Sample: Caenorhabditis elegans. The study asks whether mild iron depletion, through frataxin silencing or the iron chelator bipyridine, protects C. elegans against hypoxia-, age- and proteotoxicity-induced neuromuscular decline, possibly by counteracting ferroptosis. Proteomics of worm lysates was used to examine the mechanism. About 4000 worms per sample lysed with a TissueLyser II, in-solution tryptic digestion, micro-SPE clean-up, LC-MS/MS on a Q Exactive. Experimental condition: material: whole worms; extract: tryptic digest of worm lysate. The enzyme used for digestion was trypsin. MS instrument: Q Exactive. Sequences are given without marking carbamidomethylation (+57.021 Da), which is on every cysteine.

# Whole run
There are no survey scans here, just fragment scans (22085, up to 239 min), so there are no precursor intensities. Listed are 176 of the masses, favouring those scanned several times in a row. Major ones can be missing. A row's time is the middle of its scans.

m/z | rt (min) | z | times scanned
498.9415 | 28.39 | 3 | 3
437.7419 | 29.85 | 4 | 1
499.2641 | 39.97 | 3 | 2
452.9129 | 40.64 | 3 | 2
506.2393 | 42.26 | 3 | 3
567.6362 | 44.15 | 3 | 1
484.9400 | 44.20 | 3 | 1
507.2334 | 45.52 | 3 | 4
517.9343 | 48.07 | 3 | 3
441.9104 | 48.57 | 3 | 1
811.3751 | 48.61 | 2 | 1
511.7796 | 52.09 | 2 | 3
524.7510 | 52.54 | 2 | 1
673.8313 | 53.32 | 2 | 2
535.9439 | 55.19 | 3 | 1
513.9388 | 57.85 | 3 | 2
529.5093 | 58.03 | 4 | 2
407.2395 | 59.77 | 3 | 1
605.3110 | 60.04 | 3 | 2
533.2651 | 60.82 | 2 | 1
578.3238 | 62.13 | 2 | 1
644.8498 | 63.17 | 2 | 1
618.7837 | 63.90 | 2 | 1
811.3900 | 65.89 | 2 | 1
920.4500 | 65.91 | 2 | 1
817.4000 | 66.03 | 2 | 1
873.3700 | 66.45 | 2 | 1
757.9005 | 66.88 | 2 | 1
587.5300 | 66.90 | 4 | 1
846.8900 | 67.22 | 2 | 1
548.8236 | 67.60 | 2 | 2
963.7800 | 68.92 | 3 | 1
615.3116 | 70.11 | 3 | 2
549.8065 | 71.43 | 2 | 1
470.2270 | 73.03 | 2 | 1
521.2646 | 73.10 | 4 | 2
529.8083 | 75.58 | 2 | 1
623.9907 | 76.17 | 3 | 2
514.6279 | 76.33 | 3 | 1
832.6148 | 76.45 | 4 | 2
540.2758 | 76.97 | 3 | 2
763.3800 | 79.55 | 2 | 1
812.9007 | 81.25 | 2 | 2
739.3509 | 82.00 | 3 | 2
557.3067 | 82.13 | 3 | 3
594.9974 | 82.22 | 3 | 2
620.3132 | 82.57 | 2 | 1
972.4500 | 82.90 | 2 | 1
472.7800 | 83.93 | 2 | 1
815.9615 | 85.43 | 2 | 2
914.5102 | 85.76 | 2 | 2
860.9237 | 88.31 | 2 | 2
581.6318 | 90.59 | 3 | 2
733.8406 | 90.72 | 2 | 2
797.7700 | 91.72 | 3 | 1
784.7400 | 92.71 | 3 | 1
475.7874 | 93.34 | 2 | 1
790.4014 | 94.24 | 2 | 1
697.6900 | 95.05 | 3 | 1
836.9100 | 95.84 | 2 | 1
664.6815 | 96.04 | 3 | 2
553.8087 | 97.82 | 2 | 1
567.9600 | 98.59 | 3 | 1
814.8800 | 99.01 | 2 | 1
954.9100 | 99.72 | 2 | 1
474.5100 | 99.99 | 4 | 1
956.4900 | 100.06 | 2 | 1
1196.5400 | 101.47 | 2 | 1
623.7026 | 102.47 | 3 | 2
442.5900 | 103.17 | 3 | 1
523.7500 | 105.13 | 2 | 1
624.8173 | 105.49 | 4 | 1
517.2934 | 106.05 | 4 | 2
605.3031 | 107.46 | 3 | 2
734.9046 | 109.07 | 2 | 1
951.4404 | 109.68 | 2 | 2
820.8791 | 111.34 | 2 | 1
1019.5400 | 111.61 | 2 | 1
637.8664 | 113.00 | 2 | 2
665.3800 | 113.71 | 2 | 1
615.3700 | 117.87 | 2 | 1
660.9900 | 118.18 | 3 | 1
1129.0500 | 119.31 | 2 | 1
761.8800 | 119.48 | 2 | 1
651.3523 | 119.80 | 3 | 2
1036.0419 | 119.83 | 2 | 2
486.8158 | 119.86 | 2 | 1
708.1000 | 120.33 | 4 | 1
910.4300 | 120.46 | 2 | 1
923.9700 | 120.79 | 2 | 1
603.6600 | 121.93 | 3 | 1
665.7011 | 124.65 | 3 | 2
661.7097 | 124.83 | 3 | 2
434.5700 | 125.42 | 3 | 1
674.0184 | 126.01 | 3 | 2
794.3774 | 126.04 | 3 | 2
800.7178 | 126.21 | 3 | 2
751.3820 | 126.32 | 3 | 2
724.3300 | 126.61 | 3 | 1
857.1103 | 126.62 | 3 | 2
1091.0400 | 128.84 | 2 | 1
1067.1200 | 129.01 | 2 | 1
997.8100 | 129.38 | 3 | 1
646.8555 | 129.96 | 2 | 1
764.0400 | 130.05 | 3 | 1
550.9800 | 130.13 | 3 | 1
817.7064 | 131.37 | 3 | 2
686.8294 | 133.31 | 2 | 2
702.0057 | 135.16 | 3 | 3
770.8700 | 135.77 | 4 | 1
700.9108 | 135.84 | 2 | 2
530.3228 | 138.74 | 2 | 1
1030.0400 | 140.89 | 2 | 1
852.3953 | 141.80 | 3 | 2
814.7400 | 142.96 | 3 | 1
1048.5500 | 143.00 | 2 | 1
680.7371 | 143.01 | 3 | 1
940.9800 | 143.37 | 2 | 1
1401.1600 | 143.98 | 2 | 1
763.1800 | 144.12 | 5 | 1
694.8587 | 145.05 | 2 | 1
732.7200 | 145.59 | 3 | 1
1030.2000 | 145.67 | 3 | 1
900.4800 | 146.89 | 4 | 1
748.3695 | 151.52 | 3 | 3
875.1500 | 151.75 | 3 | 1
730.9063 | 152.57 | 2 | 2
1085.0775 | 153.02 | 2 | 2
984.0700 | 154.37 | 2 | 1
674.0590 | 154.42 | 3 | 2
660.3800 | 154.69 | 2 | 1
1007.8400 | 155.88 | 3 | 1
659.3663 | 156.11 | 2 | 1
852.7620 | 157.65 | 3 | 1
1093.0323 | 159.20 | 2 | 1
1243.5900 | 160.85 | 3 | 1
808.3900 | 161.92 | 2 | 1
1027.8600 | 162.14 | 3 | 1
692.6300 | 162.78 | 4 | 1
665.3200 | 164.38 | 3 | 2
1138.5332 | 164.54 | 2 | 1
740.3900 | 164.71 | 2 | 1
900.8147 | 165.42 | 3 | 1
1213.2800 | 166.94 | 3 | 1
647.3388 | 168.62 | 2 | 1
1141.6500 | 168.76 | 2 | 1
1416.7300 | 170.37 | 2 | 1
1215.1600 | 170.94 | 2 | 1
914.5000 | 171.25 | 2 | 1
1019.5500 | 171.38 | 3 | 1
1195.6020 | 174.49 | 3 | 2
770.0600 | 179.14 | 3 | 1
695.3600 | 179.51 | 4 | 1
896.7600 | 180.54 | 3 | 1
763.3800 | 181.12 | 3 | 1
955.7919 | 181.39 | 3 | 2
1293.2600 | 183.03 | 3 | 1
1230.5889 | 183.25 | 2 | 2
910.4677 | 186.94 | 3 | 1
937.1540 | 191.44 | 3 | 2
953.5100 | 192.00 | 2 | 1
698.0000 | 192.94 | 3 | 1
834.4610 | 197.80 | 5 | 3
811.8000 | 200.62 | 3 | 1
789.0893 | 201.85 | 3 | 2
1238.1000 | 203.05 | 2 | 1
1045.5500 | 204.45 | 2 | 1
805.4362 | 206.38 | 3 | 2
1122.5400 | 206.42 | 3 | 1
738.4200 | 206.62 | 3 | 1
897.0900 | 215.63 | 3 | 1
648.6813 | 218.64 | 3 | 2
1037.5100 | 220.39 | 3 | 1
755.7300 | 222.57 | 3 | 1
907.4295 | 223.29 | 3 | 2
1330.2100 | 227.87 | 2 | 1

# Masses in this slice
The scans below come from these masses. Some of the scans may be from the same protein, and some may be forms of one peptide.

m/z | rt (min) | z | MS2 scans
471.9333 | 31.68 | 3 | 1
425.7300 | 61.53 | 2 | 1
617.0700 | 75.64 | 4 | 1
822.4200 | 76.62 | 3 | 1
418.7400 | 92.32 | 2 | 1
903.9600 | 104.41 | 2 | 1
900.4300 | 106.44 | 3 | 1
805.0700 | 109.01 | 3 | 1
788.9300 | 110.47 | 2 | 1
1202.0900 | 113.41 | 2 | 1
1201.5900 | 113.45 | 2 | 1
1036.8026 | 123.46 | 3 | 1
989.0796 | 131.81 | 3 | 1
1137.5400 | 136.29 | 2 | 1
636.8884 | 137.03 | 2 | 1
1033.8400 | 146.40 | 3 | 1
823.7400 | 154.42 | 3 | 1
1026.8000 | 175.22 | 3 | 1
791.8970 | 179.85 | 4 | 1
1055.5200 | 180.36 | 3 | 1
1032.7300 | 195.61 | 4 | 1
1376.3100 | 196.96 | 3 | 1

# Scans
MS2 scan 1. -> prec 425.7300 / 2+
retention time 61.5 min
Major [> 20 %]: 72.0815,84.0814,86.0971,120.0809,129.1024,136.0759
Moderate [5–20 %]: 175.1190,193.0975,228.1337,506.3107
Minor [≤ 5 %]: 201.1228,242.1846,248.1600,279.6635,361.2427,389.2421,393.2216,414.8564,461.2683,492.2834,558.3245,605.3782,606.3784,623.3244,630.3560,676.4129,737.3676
Explained peaks:
248.1600	y2 +TK
361.2427	y3 +L
492.2834	y4 +M
623.3244	y5 +M
737.3676	y6 +N
228.1337	b2 +LN
129.1024	y1-H2O
84.0814	imm K-NH3
86.0971	imm L/I
Putative peptide: LNMMLTK (almost certain, 99%)
Protein: Probable dynactin subunit 2 (dnc-2, Q09248)
Likely also present: ATAVLFAR [z=2] - y1 175.1190, y3 393.2216, y4 506.3107, y5 605.3782, y6 676.4129

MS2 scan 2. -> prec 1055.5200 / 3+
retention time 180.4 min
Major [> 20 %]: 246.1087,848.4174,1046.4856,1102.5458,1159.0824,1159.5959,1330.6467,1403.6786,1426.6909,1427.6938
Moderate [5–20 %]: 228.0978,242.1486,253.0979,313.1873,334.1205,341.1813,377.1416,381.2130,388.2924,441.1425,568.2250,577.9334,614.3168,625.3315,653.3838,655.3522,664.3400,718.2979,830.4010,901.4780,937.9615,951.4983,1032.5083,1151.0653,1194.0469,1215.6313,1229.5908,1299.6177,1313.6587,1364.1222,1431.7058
Explained peaks:
388.2924	y3 +KLK
951.4983	y8
1159.5959	y10 +HA
937.9615	y17(2+)
1102.5458	y20(2+) +ITD
1159.0824	y21(2+) +I
1215.6313	y22(2+) +I
1403.6786	y25(2+) +FDN
246.1087	b3 +SGT
848.4174	b8
228.0978	b3-H2O
341.1813	b4-H2O
718.2979	b7-NH3
830.4010	b8-H2O
Putative peptide: SGTIFDNIIITDSVEEAEAHAAETFDKLK (highly likely, 90%)
Protein: Calreticulin (crt-1, P27798)

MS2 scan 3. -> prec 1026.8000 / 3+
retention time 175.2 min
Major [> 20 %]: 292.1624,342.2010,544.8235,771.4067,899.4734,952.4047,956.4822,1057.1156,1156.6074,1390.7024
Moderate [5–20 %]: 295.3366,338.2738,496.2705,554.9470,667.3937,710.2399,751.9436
Explained peaks:
496.2705	y4
771.4067	y7 +AGF
899.4734	y8 +Q
956.4822	y9 +G
1156.6074	y11 +SL
1390.7024	y13 +SF
Putative peptide: VMCMAQLYGMCDQVSFSLGQAGFSVYK with an M+1 precursor (about even, 55%)
Protein: Proline dehydrogenase 1, mitochondrial (prdh-1, O45228), if the peptide is right

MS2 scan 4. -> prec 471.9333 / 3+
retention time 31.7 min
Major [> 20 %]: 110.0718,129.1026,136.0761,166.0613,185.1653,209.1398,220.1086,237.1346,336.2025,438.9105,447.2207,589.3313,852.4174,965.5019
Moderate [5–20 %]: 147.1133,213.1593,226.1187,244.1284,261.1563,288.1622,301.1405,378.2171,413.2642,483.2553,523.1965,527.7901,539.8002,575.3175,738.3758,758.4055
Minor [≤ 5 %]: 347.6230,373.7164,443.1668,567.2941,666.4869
Explained peaks:
147.1133	y1 +K
261.1563	y2 +N
447.2207	y4 +GE
575.3175	y5 +K
288.1622	y5(2+)
738.3758	y6 +Y
852.4174	y7 +N
965.5019	y8 +L
483.2553	y8(2+)
539.8002	y9(2+) +I
589.3313	y10(2+) +V
438.9105	y11(3+) +H
237.1346	b2 +VH
336.2025	b3 +V
129.1026	y1-H2O
244.1284	y2-NH3
209.1398	a2
185.1653	int. VI-CO
213.1593	int. VI
110.0718	imm H
136.0761	imm Y
Putative peptide: VHVILNYKGENK (almost certain, 99%)
Protein: Calreticulin (crt-1, P27798)

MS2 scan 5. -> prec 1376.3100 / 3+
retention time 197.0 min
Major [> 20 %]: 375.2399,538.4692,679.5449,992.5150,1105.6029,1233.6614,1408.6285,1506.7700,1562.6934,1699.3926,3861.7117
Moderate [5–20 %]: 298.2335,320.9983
Explained peaks:
992.5150	y8
1105.6029	y9 +I
1233.6614	y11 +GA
1506.7700	y13 +SW
Putative peptide: WIHPEIENPEYTPDDELYSYESWGAIGFDLWQVK (about even, 60%)
Protein: Calreticulin (crt-1, P27798), if the peptide is right

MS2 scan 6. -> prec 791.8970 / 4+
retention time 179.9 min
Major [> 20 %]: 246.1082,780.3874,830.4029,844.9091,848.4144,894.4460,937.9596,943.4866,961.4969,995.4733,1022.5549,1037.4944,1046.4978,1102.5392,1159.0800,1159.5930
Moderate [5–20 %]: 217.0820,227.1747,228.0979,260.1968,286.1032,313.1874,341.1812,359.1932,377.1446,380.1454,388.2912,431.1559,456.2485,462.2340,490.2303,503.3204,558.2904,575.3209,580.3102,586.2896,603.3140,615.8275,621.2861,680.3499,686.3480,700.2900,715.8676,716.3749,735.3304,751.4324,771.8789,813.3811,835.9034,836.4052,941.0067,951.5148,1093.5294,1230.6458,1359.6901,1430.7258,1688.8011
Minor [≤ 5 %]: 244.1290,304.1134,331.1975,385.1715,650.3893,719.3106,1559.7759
Same neutral mass as scan 2, at another charge. Recurring here: scan 2's b3, b8, y3, y8, y17(2+), y20(2+) and y21(2+).
Explained peaks:
260.1968	y2 +LK
388.2912	y3 +K
503.3204	y4 +D
650.3893	y5 +F
751.4324	y6 +T
951.5148	y8 +AE
1022.5549	y9 +A
580.3102	y10(2+) +H
1230.6458	y11 +A
615.8275	y11(2+)
1359.6901	y12 +E
680.3499	y12(2+)
1430.7258	y13 +A
715.8676	y13(2+)
1559.7759	y14 +E
780.3874	y14(2+)
1688.8011	y15 +E
844.9091	y15(2+)
894.4460	y16(2+) +V
937.9596	y17(2+) +S
995.4733	y18(2+) +D
1102.5392	y20(2+) +IT
1159.0800	y21(2+) +I
246.1082	b3 +SGT
359.1932	b4 +I
621.2861	b6 +FD
735.3304	b7 +N
848.4144	b8 +I
961.4969	b9 +I
771.8789	y14-NH3(2+)
835.9034	y15-H2O(2+)
1093.5294	y20-H2O(2+)
228.0979	b3-H2O
341.1812	b4-H2O
830.4029	b8-H2O
943.4866	b9-H2O
331.1975	a4
217.0820	int. TD
227.1747	int. II
244.1290	int. DK
286.1032	int. TDS-H2O
304.1134	int. TDS
377.1446	int. FDN
456.2485	int. DNII
490.2303	int. IFDN
716.3749	y13(2+) iso1
836.4052	y15-H2O(2+) iso1
Putative peptide: SGTIFDNIIITDSVEEAEAHAAETFDKLK (almost certain, 99%)
Protein: Calreticulin (crt-1, P27798)

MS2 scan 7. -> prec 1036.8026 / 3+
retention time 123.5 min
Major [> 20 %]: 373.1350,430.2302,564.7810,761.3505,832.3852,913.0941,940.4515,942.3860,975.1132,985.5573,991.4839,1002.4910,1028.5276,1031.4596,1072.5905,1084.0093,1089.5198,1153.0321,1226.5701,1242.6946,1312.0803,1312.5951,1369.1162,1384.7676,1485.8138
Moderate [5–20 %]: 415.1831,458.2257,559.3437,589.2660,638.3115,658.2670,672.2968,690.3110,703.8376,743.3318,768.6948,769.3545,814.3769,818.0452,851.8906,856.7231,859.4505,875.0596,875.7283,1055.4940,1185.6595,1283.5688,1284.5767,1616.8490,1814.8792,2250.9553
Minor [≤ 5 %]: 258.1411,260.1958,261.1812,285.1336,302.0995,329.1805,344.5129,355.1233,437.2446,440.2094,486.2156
Explained peaks:
859.4505	y7
430.2302	y7(2+)
564.7810	y10(2+) +GPD
638.3115	y11(2+) +F
703.8376	y12(2+) +M
940.4515	y16(2+)
1055.4940	y18(2+) +ET
1084.0093	y19(2+) +G
1283.5688	y22(2+) +DFH
1312.0803	y23(2+) +G
373.1350	b4
486.2156	b5 +L
658.2670	b7 +GD
942.3860	b9 +FH
355.1233	b4-H2O
302.0995	int. DAD
415.1831	int. DADL
Putative peptide: ADADLGDFHGETPYNVMFGPDICGPTRR (highly likely, 90%)
Protein: Calreticulin (crt-1, P27798)
Likely also present: AKEEMTAAGLSPESIEGILK [z=2] - y2 260.1958, b3 329.1805, b4 458.2257, y5 559.3437, b5 589.2660, b6 690.3110, b7 761.3505, b8 832.3852, y9 985.5573, b10 1002.4910, y10 1072.5905, b11 1089.5198, y12 1242.6946, y14 1384.7676, y15 1485.8138, y16 1616.8490, b18 1814.8792

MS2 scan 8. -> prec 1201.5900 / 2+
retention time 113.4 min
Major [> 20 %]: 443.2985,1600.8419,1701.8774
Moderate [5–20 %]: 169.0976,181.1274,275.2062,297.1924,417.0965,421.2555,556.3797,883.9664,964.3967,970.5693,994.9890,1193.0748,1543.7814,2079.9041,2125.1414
Explained peaks:
275.2062	y2 +KK
443.2985	y4 +PA
556.3797	y5 +L
970.5693	y8 +WDL
1543.7814	y13
1600.8419	y14 +G
1701.8774	y15 +T
1193.0748	parent-NH3(2+)
169.0976	int. PA
297.1924	int. PAK
Putative peptide: IDGESAQTGSLEEDWDLLPAKK (highly likely, 90%)
Protein: Calreticulin (crt-1, P27798)

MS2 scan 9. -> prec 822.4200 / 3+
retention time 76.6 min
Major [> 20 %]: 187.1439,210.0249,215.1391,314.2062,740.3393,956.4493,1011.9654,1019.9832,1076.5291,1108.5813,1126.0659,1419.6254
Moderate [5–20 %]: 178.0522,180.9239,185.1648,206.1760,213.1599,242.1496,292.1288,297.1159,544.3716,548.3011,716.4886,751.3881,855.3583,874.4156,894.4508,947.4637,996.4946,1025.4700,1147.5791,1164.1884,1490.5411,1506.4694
Explained peaks:
740.3393	y7
855.3583	y8 +D
1025.4700	y10 +GI
1419.6254	y13 +HEQ
874.4156	y16(2+) +TVK
1019.9832	y18(2+) +QY
1076.5291	y19(2+) +I
1126.0659	y20(2+) +V
215.1391	b2 +TL
314.2062	b3 +V
187.1439	a2
185.1648	int. LV-CO
213.1599	int. LV
242.1496	int. IQ
292.1288	int. QY
Putative peptide: TLVIQYTVKHEQGIDCGGGYVK (highly likely, 90%)
Protein: Calreticulin (crt-1, P27798)

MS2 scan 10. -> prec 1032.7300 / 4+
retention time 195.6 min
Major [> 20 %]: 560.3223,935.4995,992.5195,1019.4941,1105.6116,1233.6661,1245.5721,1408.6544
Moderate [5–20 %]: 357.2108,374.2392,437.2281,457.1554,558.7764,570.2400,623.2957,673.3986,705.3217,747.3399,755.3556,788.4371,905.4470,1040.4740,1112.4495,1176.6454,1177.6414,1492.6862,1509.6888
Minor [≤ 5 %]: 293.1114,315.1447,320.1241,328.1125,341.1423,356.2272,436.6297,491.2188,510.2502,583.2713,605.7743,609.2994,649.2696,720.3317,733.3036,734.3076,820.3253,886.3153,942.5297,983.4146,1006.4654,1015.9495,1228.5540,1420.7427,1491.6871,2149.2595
Explained peaks:
374.2392	y3 +QVK
560.3223	y4 +W
673.3986	y5 +L
788.4371	y6 +D
935.4995	y7 +F
992.5195	y8 +G
1105.6116	y9 +I
1176.6454	y10 +A
1233.6661	y11 +G
437.2281	b3 +WIH
905.4470	b7
1019.4941	b8 +N
510.2502	b8(2+)
558.7764	b9(2+) +P
1245.5721	b10 +E
623.2957	b10(2+)
1408.6544	b11 +Y
1509.6888	b12 +T
755.3556	b12(2+)
983.4146	b16(2+)
356.2272	y3-H2O
357.2108	y3-NH3
1228.5540	b10-NH3
1491.6871	b12-H2O
1492.6862	b12-NH3
293.1114	int. EY
315.1447	int. WQ
320.1241	int. GFD
328.1125	int. PDD
341.1423	int. ENP
457.1554	int. PDDE
570.2400	int. PDDEL
583.2713	int. PEIEN
733.3036	int. PDDELY
734.3076	int. PDDELY iso1
1177.6414	y10 iso1
Putative peptide: WIHPEIENPEYTPDDELYSYESWGAIGFDLWQVK with an M+1 precursor (almost certain, 99%)
Protein: Calreticulin (crt-1, P27798)

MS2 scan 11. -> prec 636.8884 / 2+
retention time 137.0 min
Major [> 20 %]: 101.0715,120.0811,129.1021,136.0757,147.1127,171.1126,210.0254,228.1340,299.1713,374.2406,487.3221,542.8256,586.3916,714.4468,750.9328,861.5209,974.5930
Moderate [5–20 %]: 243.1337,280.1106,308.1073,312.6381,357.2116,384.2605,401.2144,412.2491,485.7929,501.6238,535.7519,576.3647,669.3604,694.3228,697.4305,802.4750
Explained peaks:
147.1127	y1 +K
374.2406	y3 +NI
487.3221	y4 +L
586.3916	y5 +V
714.4468	y6 +Q
861.5209	y7 +F
974.5930	y8 +L
171.1126	b2 +LG
299.1713	b3 +Q
412.2491	b4 +L
129.1021	y1-H2O
357.2116	y3-NH3
697.4305	y6-NH3
669.3604	b6-H2O
384.2605	a4
228.1340	int. QV
101.0715	imm Q
120.0811	imm F
Putative peptide: LGQLFQVLNIK (almost certain, 99%)
Protein: Proline dehydrogenase 1, mitochondrial (prdh-1, O45228)

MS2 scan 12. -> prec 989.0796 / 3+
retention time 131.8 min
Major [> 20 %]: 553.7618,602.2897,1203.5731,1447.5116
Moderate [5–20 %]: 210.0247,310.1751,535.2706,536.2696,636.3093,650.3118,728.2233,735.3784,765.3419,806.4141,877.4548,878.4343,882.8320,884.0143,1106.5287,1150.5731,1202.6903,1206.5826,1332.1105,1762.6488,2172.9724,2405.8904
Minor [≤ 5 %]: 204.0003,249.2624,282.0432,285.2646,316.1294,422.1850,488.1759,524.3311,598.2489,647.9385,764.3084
Explained peaks:
310.1751	y2 +YK
536.2696	y4 +PE
650.3118	y5 +N
765.3419	y6 +D
878.4343	y7 +I
1106.5287	y9 +PM
553.7618	y9(2+)
1203.5731	y10 +P
602.2897	y10(2+)
1447.5116	b12
1762.6488	b14 +WE
422.1850	y3-NH3
316.1294	int. EW
488.1759	int. DGEW
Putative peptide: KPEDWDDEMDGEWEPPMIDNPEYK (highly likely, 90%)
Protein: Calreticulin (crt-1, P27798)

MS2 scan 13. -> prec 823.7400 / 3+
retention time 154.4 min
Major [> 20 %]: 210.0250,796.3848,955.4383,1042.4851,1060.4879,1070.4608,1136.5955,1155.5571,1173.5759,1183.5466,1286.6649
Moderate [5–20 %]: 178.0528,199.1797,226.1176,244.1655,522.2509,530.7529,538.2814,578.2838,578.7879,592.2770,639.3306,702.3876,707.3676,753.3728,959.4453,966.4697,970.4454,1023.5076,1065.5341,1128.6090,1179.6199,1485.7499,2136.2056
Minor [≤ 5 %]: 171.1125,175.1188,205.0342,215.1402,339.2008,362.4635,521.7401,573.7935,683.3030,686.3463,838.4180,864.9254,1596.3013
Explained peaks:
538.2814	y4
639.3306	y5 +T
753.3728	y6 +N
955.4383	y8 +SD
1070.4608	y9 +N[Deamidated]
1183.5466	y10 +L
592.2770	y10(2+)
683.3030	b6
796.3848	b7 +L
959.4453	b8 +Y
1060.4879	b9 +T
530.7529	b9(2+)
1173.5759	b10 +L
1286.6649	b11 +I
966.4697	b17(2+)
1042.4851	b9-H2O
521.7401	b9-H2O(2+)
1155.5571	b10-H2O
578.2838	b10-H2O(2+)
215.1402	int. LT
578.7879	b10-H2O(2+) iso1
Putative peptide: SDELTHLYTLILN[Deamidated]SDNTYEVK (almost certain, 99%)
Protein: Calreticulin (crt-1, P27798)

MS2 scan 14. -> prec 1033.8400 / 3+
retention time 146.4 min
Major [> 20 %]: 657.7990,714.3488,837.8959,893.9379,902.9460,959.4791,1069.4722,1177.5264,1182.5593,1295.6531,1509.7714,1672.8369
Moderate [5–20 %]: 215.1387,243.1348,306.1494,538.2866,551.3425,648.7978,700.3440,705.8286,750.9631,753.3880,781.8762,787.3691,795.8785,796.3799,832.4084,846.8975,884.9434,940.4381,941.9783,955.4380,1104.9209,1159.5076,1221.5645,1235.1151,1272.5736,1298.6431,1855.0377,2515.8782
Relative to scan 13, the neutral mass is about 630.30 Da heavier. Recurring here: scan 13's y4, y6 and y8.
Explained peaks:
538.2866	y4
753.3880	y6 +NT
955.4380	y8 +SD
1069.4722	y9 +N
1182.5593	y10 +L
1295.6531	y11 +I
1509.7714	y13 +TL
1672.8369	y14 +Y
1298.6431	y22(2+)
243.1348	b2 +EI
1177.5264	b10
657.7990	b11(2+) +H
714.3488	b12(2+) +L
795.8785	b13(2+) +Y
902.9460	b15(2+) +TL
959.4791	b16(2+) +I
884.9434	y15-NH3(2+)
1159.5076	b10-H2O
648.7978	b11-H2O(2+)
705.8286	b12-NH3(2+)
787.3691	b13-NH3(2+)
837.8959	b14-NH3(2+)
893.9379	b15-H2O(2+)
215.1387	a2
796.3799	b13(2+) iso1
Putative peptide: EITCKSDELTHLYTLILNSDNTYEVK (highly likely, 90%)
Protein: Calreticulin (crt-1, P27798)

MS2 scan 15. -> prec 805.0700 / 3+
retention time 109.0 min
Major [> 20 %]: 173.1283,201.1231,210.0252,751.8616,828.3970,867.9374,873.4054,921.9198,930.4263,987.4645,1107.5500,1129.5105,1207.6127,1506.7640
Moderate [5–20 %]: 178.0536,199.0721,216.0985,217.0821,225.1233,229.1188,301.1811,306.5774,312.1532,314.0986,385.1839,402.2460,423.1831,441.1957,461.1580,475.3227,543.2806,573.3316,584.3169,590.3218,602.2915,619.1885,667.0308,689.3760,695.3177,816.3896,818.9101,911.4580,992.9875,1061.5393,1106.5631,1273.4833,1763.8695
Explained peaks:
475.3227	y4
1106.5631	y10
1207.6127	y11 +T
1506.7640	y14 +ADI
867.9374	y16(2+) +VE
911.4580	y17(2+) +S
992.9875	y18(2+) +Y
201.1231	b2 +SI
173.1283	a2
Putative peptide: SILDYSVEADITSQEATDKTVK (highly likely, 90%)
Protein: Proline dehydrogenase 1, mitochondrial (prdh-1, O45228)

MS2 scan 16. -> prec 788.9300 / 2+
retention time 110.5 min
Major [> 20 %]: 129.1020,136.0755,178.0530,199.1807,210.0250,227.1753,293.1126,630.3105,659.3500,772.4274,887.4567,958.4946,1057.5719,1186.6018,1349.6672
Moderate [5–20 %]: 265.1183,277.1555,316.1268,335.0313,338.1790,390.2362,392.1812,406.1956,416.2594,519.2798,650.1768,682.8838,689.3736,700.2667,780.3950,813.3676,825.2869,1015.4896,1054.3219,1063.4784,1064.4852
Explained peaks:
416.2594	y3 +QIR
659.3500	y5 +NE
772.4274	y6 +L
887.4567	y7 +D
958.4946	y8 +A
1057.5719	y9 +V
1186.6018	y10 +E
1349.6672	y11 +Y
227.1753	b2 +IL
390.2362	b3 +Y
519.2798	b4 +E
199.1807	a2
265.1183	int. YE-CO
277.1555	int. LY
293.1126	int. YE
392.1812	int. YEV
406.1956	int. LYE
136.0755	imm Y
Putative peptide: ILYEVADLNEQIR with an M+1 precursor (almost certain, 99%)
Protein: Probable dynactin subunit 2 (dnc-2, Q09248)

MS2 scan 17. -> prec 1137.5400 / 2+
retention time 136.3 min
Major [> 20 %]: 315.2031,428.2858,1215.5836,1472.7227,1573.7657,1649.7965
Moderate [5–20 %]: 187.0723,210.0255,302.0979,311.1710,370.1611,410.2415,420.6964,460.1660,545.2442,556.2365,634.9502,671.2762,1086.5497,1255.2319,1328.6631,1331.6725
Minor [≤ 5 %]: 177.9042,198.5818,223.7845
Compared with scan 8, this peptide measures about 128.10 Da lighter. Moved by the same mass: scan 8's y4 to 315.2031 (y3 here), y5 to 428.2858 (y4 here), y14 to 1472.7227 (y13 here), y15 to 1573.7657 (y14 here).
Explained peaks:
315.2031	y3 +PAK
428.2858	y4 +L
1086.5497	y9
1215.5836	y10 +E
1328.6631	y11 +L
1472.7227	y13 +GS
1573.7657	y14 +T
187.0723	int. GE
302.0979	int. DGE
Putative peptide: IDGESAQTGSLEEDWDLLPAK (highly likely, 90%)
Protein: Calreticulin (crt-1, P27798)

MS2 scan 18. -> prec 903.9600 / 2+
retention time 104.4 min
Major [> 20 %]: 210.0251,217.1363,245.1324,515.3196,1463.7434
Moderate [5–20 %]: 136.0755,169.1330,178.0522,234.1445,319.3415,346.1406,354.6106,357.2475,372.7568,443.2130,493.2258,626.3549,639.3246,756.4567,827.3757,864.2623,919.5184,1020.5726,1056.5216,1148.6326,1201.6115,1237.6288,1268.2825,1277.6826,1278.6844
Explained peaks:
234.1445	y2 +SK
515.3196	y5 +PAI
756.4567	y7 +LQ
919.5184	y8 +Y
1020.5726	y9 +T
1148.6326	y10 +Q
1277.6826	y11 +E
1463.7434	y13 +DA
245.1324	b2 +IM
626.3549	y6-NH3
217.1363	a2
346.1406	int. MVD
136.0755	imm Y
1278.6844	y11 iso1
Putative peptide: IMVDAEQTYLQPAISK (highly likely, 90%)
Protein: Proline dehydrogenase 1, mitochondrial (prdh-1, O45228)

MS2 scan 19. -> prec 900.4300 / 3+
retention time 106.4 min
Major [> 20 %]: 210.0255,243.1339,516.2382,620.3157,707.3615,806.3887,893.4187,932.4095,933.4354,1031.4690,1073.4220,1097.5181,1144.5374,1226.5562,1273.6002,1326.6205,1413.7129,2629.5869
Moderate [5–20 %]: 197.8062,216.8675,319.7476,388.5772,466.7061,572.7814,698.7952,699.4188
Explained peaks:
806.3887	y8
893.4187	y9 +S
1097.5181	y11 +GF
1326.6205	y14 +TGA
932.4095	b8
466.7061	b8(2+)
1031.4690	b9 +V
516.2382	b9(2+)
572.7814	b10(2+) +L
1273.6002	b11 +E
243.1339	int. LE
Putative peptide: HAFGNNQYVLEVTGAGFSGTETAAEK with an M+1 precursor (highly likely, 90%)
Protein: Probable dynactin subunit 2 (dnc-2, Q09248)

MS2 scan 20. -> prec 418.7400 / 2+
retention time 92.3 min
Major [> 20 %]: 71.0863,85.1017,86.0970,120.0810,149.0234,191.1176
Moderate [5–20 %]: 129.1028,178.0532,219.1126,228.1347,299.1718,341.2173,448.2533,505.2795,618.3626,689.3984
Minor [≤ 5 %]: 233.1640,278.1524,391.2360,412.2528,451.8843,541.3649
Explained peaks:
278.1524	y2 +MK
391.2360	y3 +L
505.2795	y4 +N
618.3626	y5 +L
689.3984	y6 +A
219.1126	b2 +FA
129.1028	y1-H2O
191.1176	a2
228.1347	int. LN
299.1718	int. ALN
341.2173	int. LNL
412.2528	int. ALNL
86.0970	imm L/I
120.0810	imm F
Putative peptide: FALNLMK (almost certain, 99%)
Protein: Proline dehydrogenase 1, mitochondrial (prdh-1, O45228)

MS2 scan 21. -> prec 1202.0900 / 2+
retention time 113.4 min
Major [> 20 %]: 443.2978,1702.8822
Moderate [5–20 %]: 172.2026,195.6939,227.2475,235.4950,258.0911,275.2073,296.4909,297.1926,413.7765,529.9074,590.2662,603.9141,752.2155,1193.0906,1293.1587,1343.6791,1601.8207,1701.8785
Explained peaks:
275.2073	y2 +KK
443.2978	y4 +PA
1343.6791	y11
1701.8785	y15
1193.0906	parent-NH3(2+)
297.1926	int. PAK
1702.8822	y15 iso1
Putative peptide: IDGESAQTGSLEEDWDLLPAKK with an M+1 precursor (about even, 60%)
Protein: Calreticulin (crt-1, P27798), if the peptide is right

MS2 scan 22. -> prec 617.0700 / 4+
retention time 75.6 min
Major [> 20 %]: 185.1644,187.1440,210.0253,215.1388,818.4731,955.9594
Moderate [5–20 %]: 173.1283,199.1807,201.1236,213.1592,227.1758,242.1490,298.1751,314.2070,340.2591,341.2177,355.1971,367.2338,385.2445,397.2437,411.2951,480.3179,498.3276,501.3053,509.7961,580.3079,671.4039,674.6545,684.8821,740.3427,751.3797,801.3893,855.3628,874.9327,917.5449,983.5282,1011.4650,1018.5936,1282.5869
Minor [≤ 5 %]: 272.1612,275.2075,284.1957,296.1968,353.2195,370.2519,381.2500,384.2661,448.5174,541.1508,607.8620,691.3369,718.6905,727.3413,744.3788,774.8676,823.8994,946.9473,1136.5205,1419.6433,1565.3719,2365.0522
Same neutral mass as scan 9, in a different charge state. Recurring here: scan 9's b2, b3, y7, y8 and y13.
Explained peaks:
580.3079	y6
740.3427	y7 +C
855.3628	y8 +D
1282.5869	y12
1419.6433	y13 +H
823.8994	y15(2+) +VK
955.9594	y17(2+) +YT
215.1388	b2 +TL
314.2070	b3 +V
1136.5205	y11-NH3
946.9473	y17-H2O(2+)
1011.4650	y18-NH3(2+)
296.1968	b3-H2O
187.1440	a2
341.2177	int. VIQ
Putative peptide: TLVIQYTVKHEQGIDCGGGYVK (highly likely, 90%)
Protein: Calreticulin (crt-1, P27798)

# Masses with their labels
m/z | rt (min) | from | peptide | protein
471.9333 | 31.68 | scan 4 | VHVILNYKGENK | crt-1
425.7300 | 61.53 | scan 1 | LNMMLTK | dnc-2
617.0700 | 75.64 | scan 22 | TLVIQYTVKHEQGIDCGGGYVK | crt-1
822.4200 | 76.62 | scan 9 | TLVIQYTVKHEQGIDCGGGYVK | crt-1
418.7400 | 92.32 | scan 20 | FALNLMK | prdh-1
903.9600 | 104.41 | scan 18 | IMVDAEQTYLQPAISK | prdh-1
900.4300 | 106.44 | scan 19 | HAFGNNQYVLEVTGAGFSGTETAAEK with an M+1 precursor | dnc-2
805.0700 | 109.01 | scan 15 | SILDYSVEADITSQEATDKTVK | prdh-1
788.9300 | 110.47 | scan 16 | ILYEVADLNEQIR with an M+1 precursor | dnc-2
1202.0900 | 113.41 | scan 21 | IDGESAQTGSLEEDWDLLPAKK with an M+1 precursor (uncertain) | crt-1, if the peptide is right
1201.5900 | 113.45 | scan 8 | IDGESAQTGSLEEDWDLLPAKK | crt-1
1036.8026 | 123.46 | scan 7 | ADADLGDFHGETPYNVMFGPDICGPTRR | crt-1
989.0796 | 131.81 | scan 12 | KPEDWDDEMDGEWEPPMIDNPEYK | crt-1
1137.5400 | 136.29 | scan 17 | IDGESAQTGSLEEDWDLLPAK | crt-1
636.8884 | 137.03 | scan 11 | LGQLFQVLNIK | prdh-1
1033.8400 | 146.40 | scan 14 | EITCKSDELTHLYTLILNSDNTYEVK | crt-1
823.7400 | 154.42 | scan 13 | SDELTHLYTLILN[Deamidated]SDNTYEVK | crt-1
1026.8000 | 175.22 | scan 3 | VMCMAQLYGMCDQVSFSLGQAGFSVYK with an M+1 precursor (uncertain) | prdh-1, if the peptide is right
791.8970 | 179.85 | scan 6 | SGTIFDNIIITDSVEEAEAHAAETFDKLK | crt-1
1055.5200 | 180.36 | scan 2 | SGTIFDNIIITDSVEEAEAHAAETFDKLK | crt-1
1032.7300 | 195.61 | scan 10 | WIHPEIENPEYTPDDELYSYESWGAIGFDLWQVK with an M+1 precursor | crt-1
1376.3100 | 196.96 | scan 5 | WIHPEIENPEYTPDDELYSYESWGAIGFDLWQVK (uncertain) | crt-1, if the peptide is right

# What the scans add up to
- Scans 1, 16 and 19: 3 peptides of Probable dynactin subunit 2 (dnc-2, Q09248). These scans cover residues 70-95, 99-111 and 213-219 of its 331 residues.
- Scans 2, 4, 6, 7, 8, 9, 10, 12, 13, 14, 17 and 22: 10 peptides of Calreticulin (crt-1, P27798). These scans cover residues 86-107, 111-150, 155-202, 244-267 and 284-346 of its 395 residues. Scans 5 and 21 may belong here too.
- Scans 11, 15, 18 and 20: 4 peptides of Proline dehydrogenase 1, mitochondrial (prdh-1, O45228). These scans cover residues 146-167, 338-348, 388-403 and 518-524 of its 616 residues. Scan 3 may belong here too.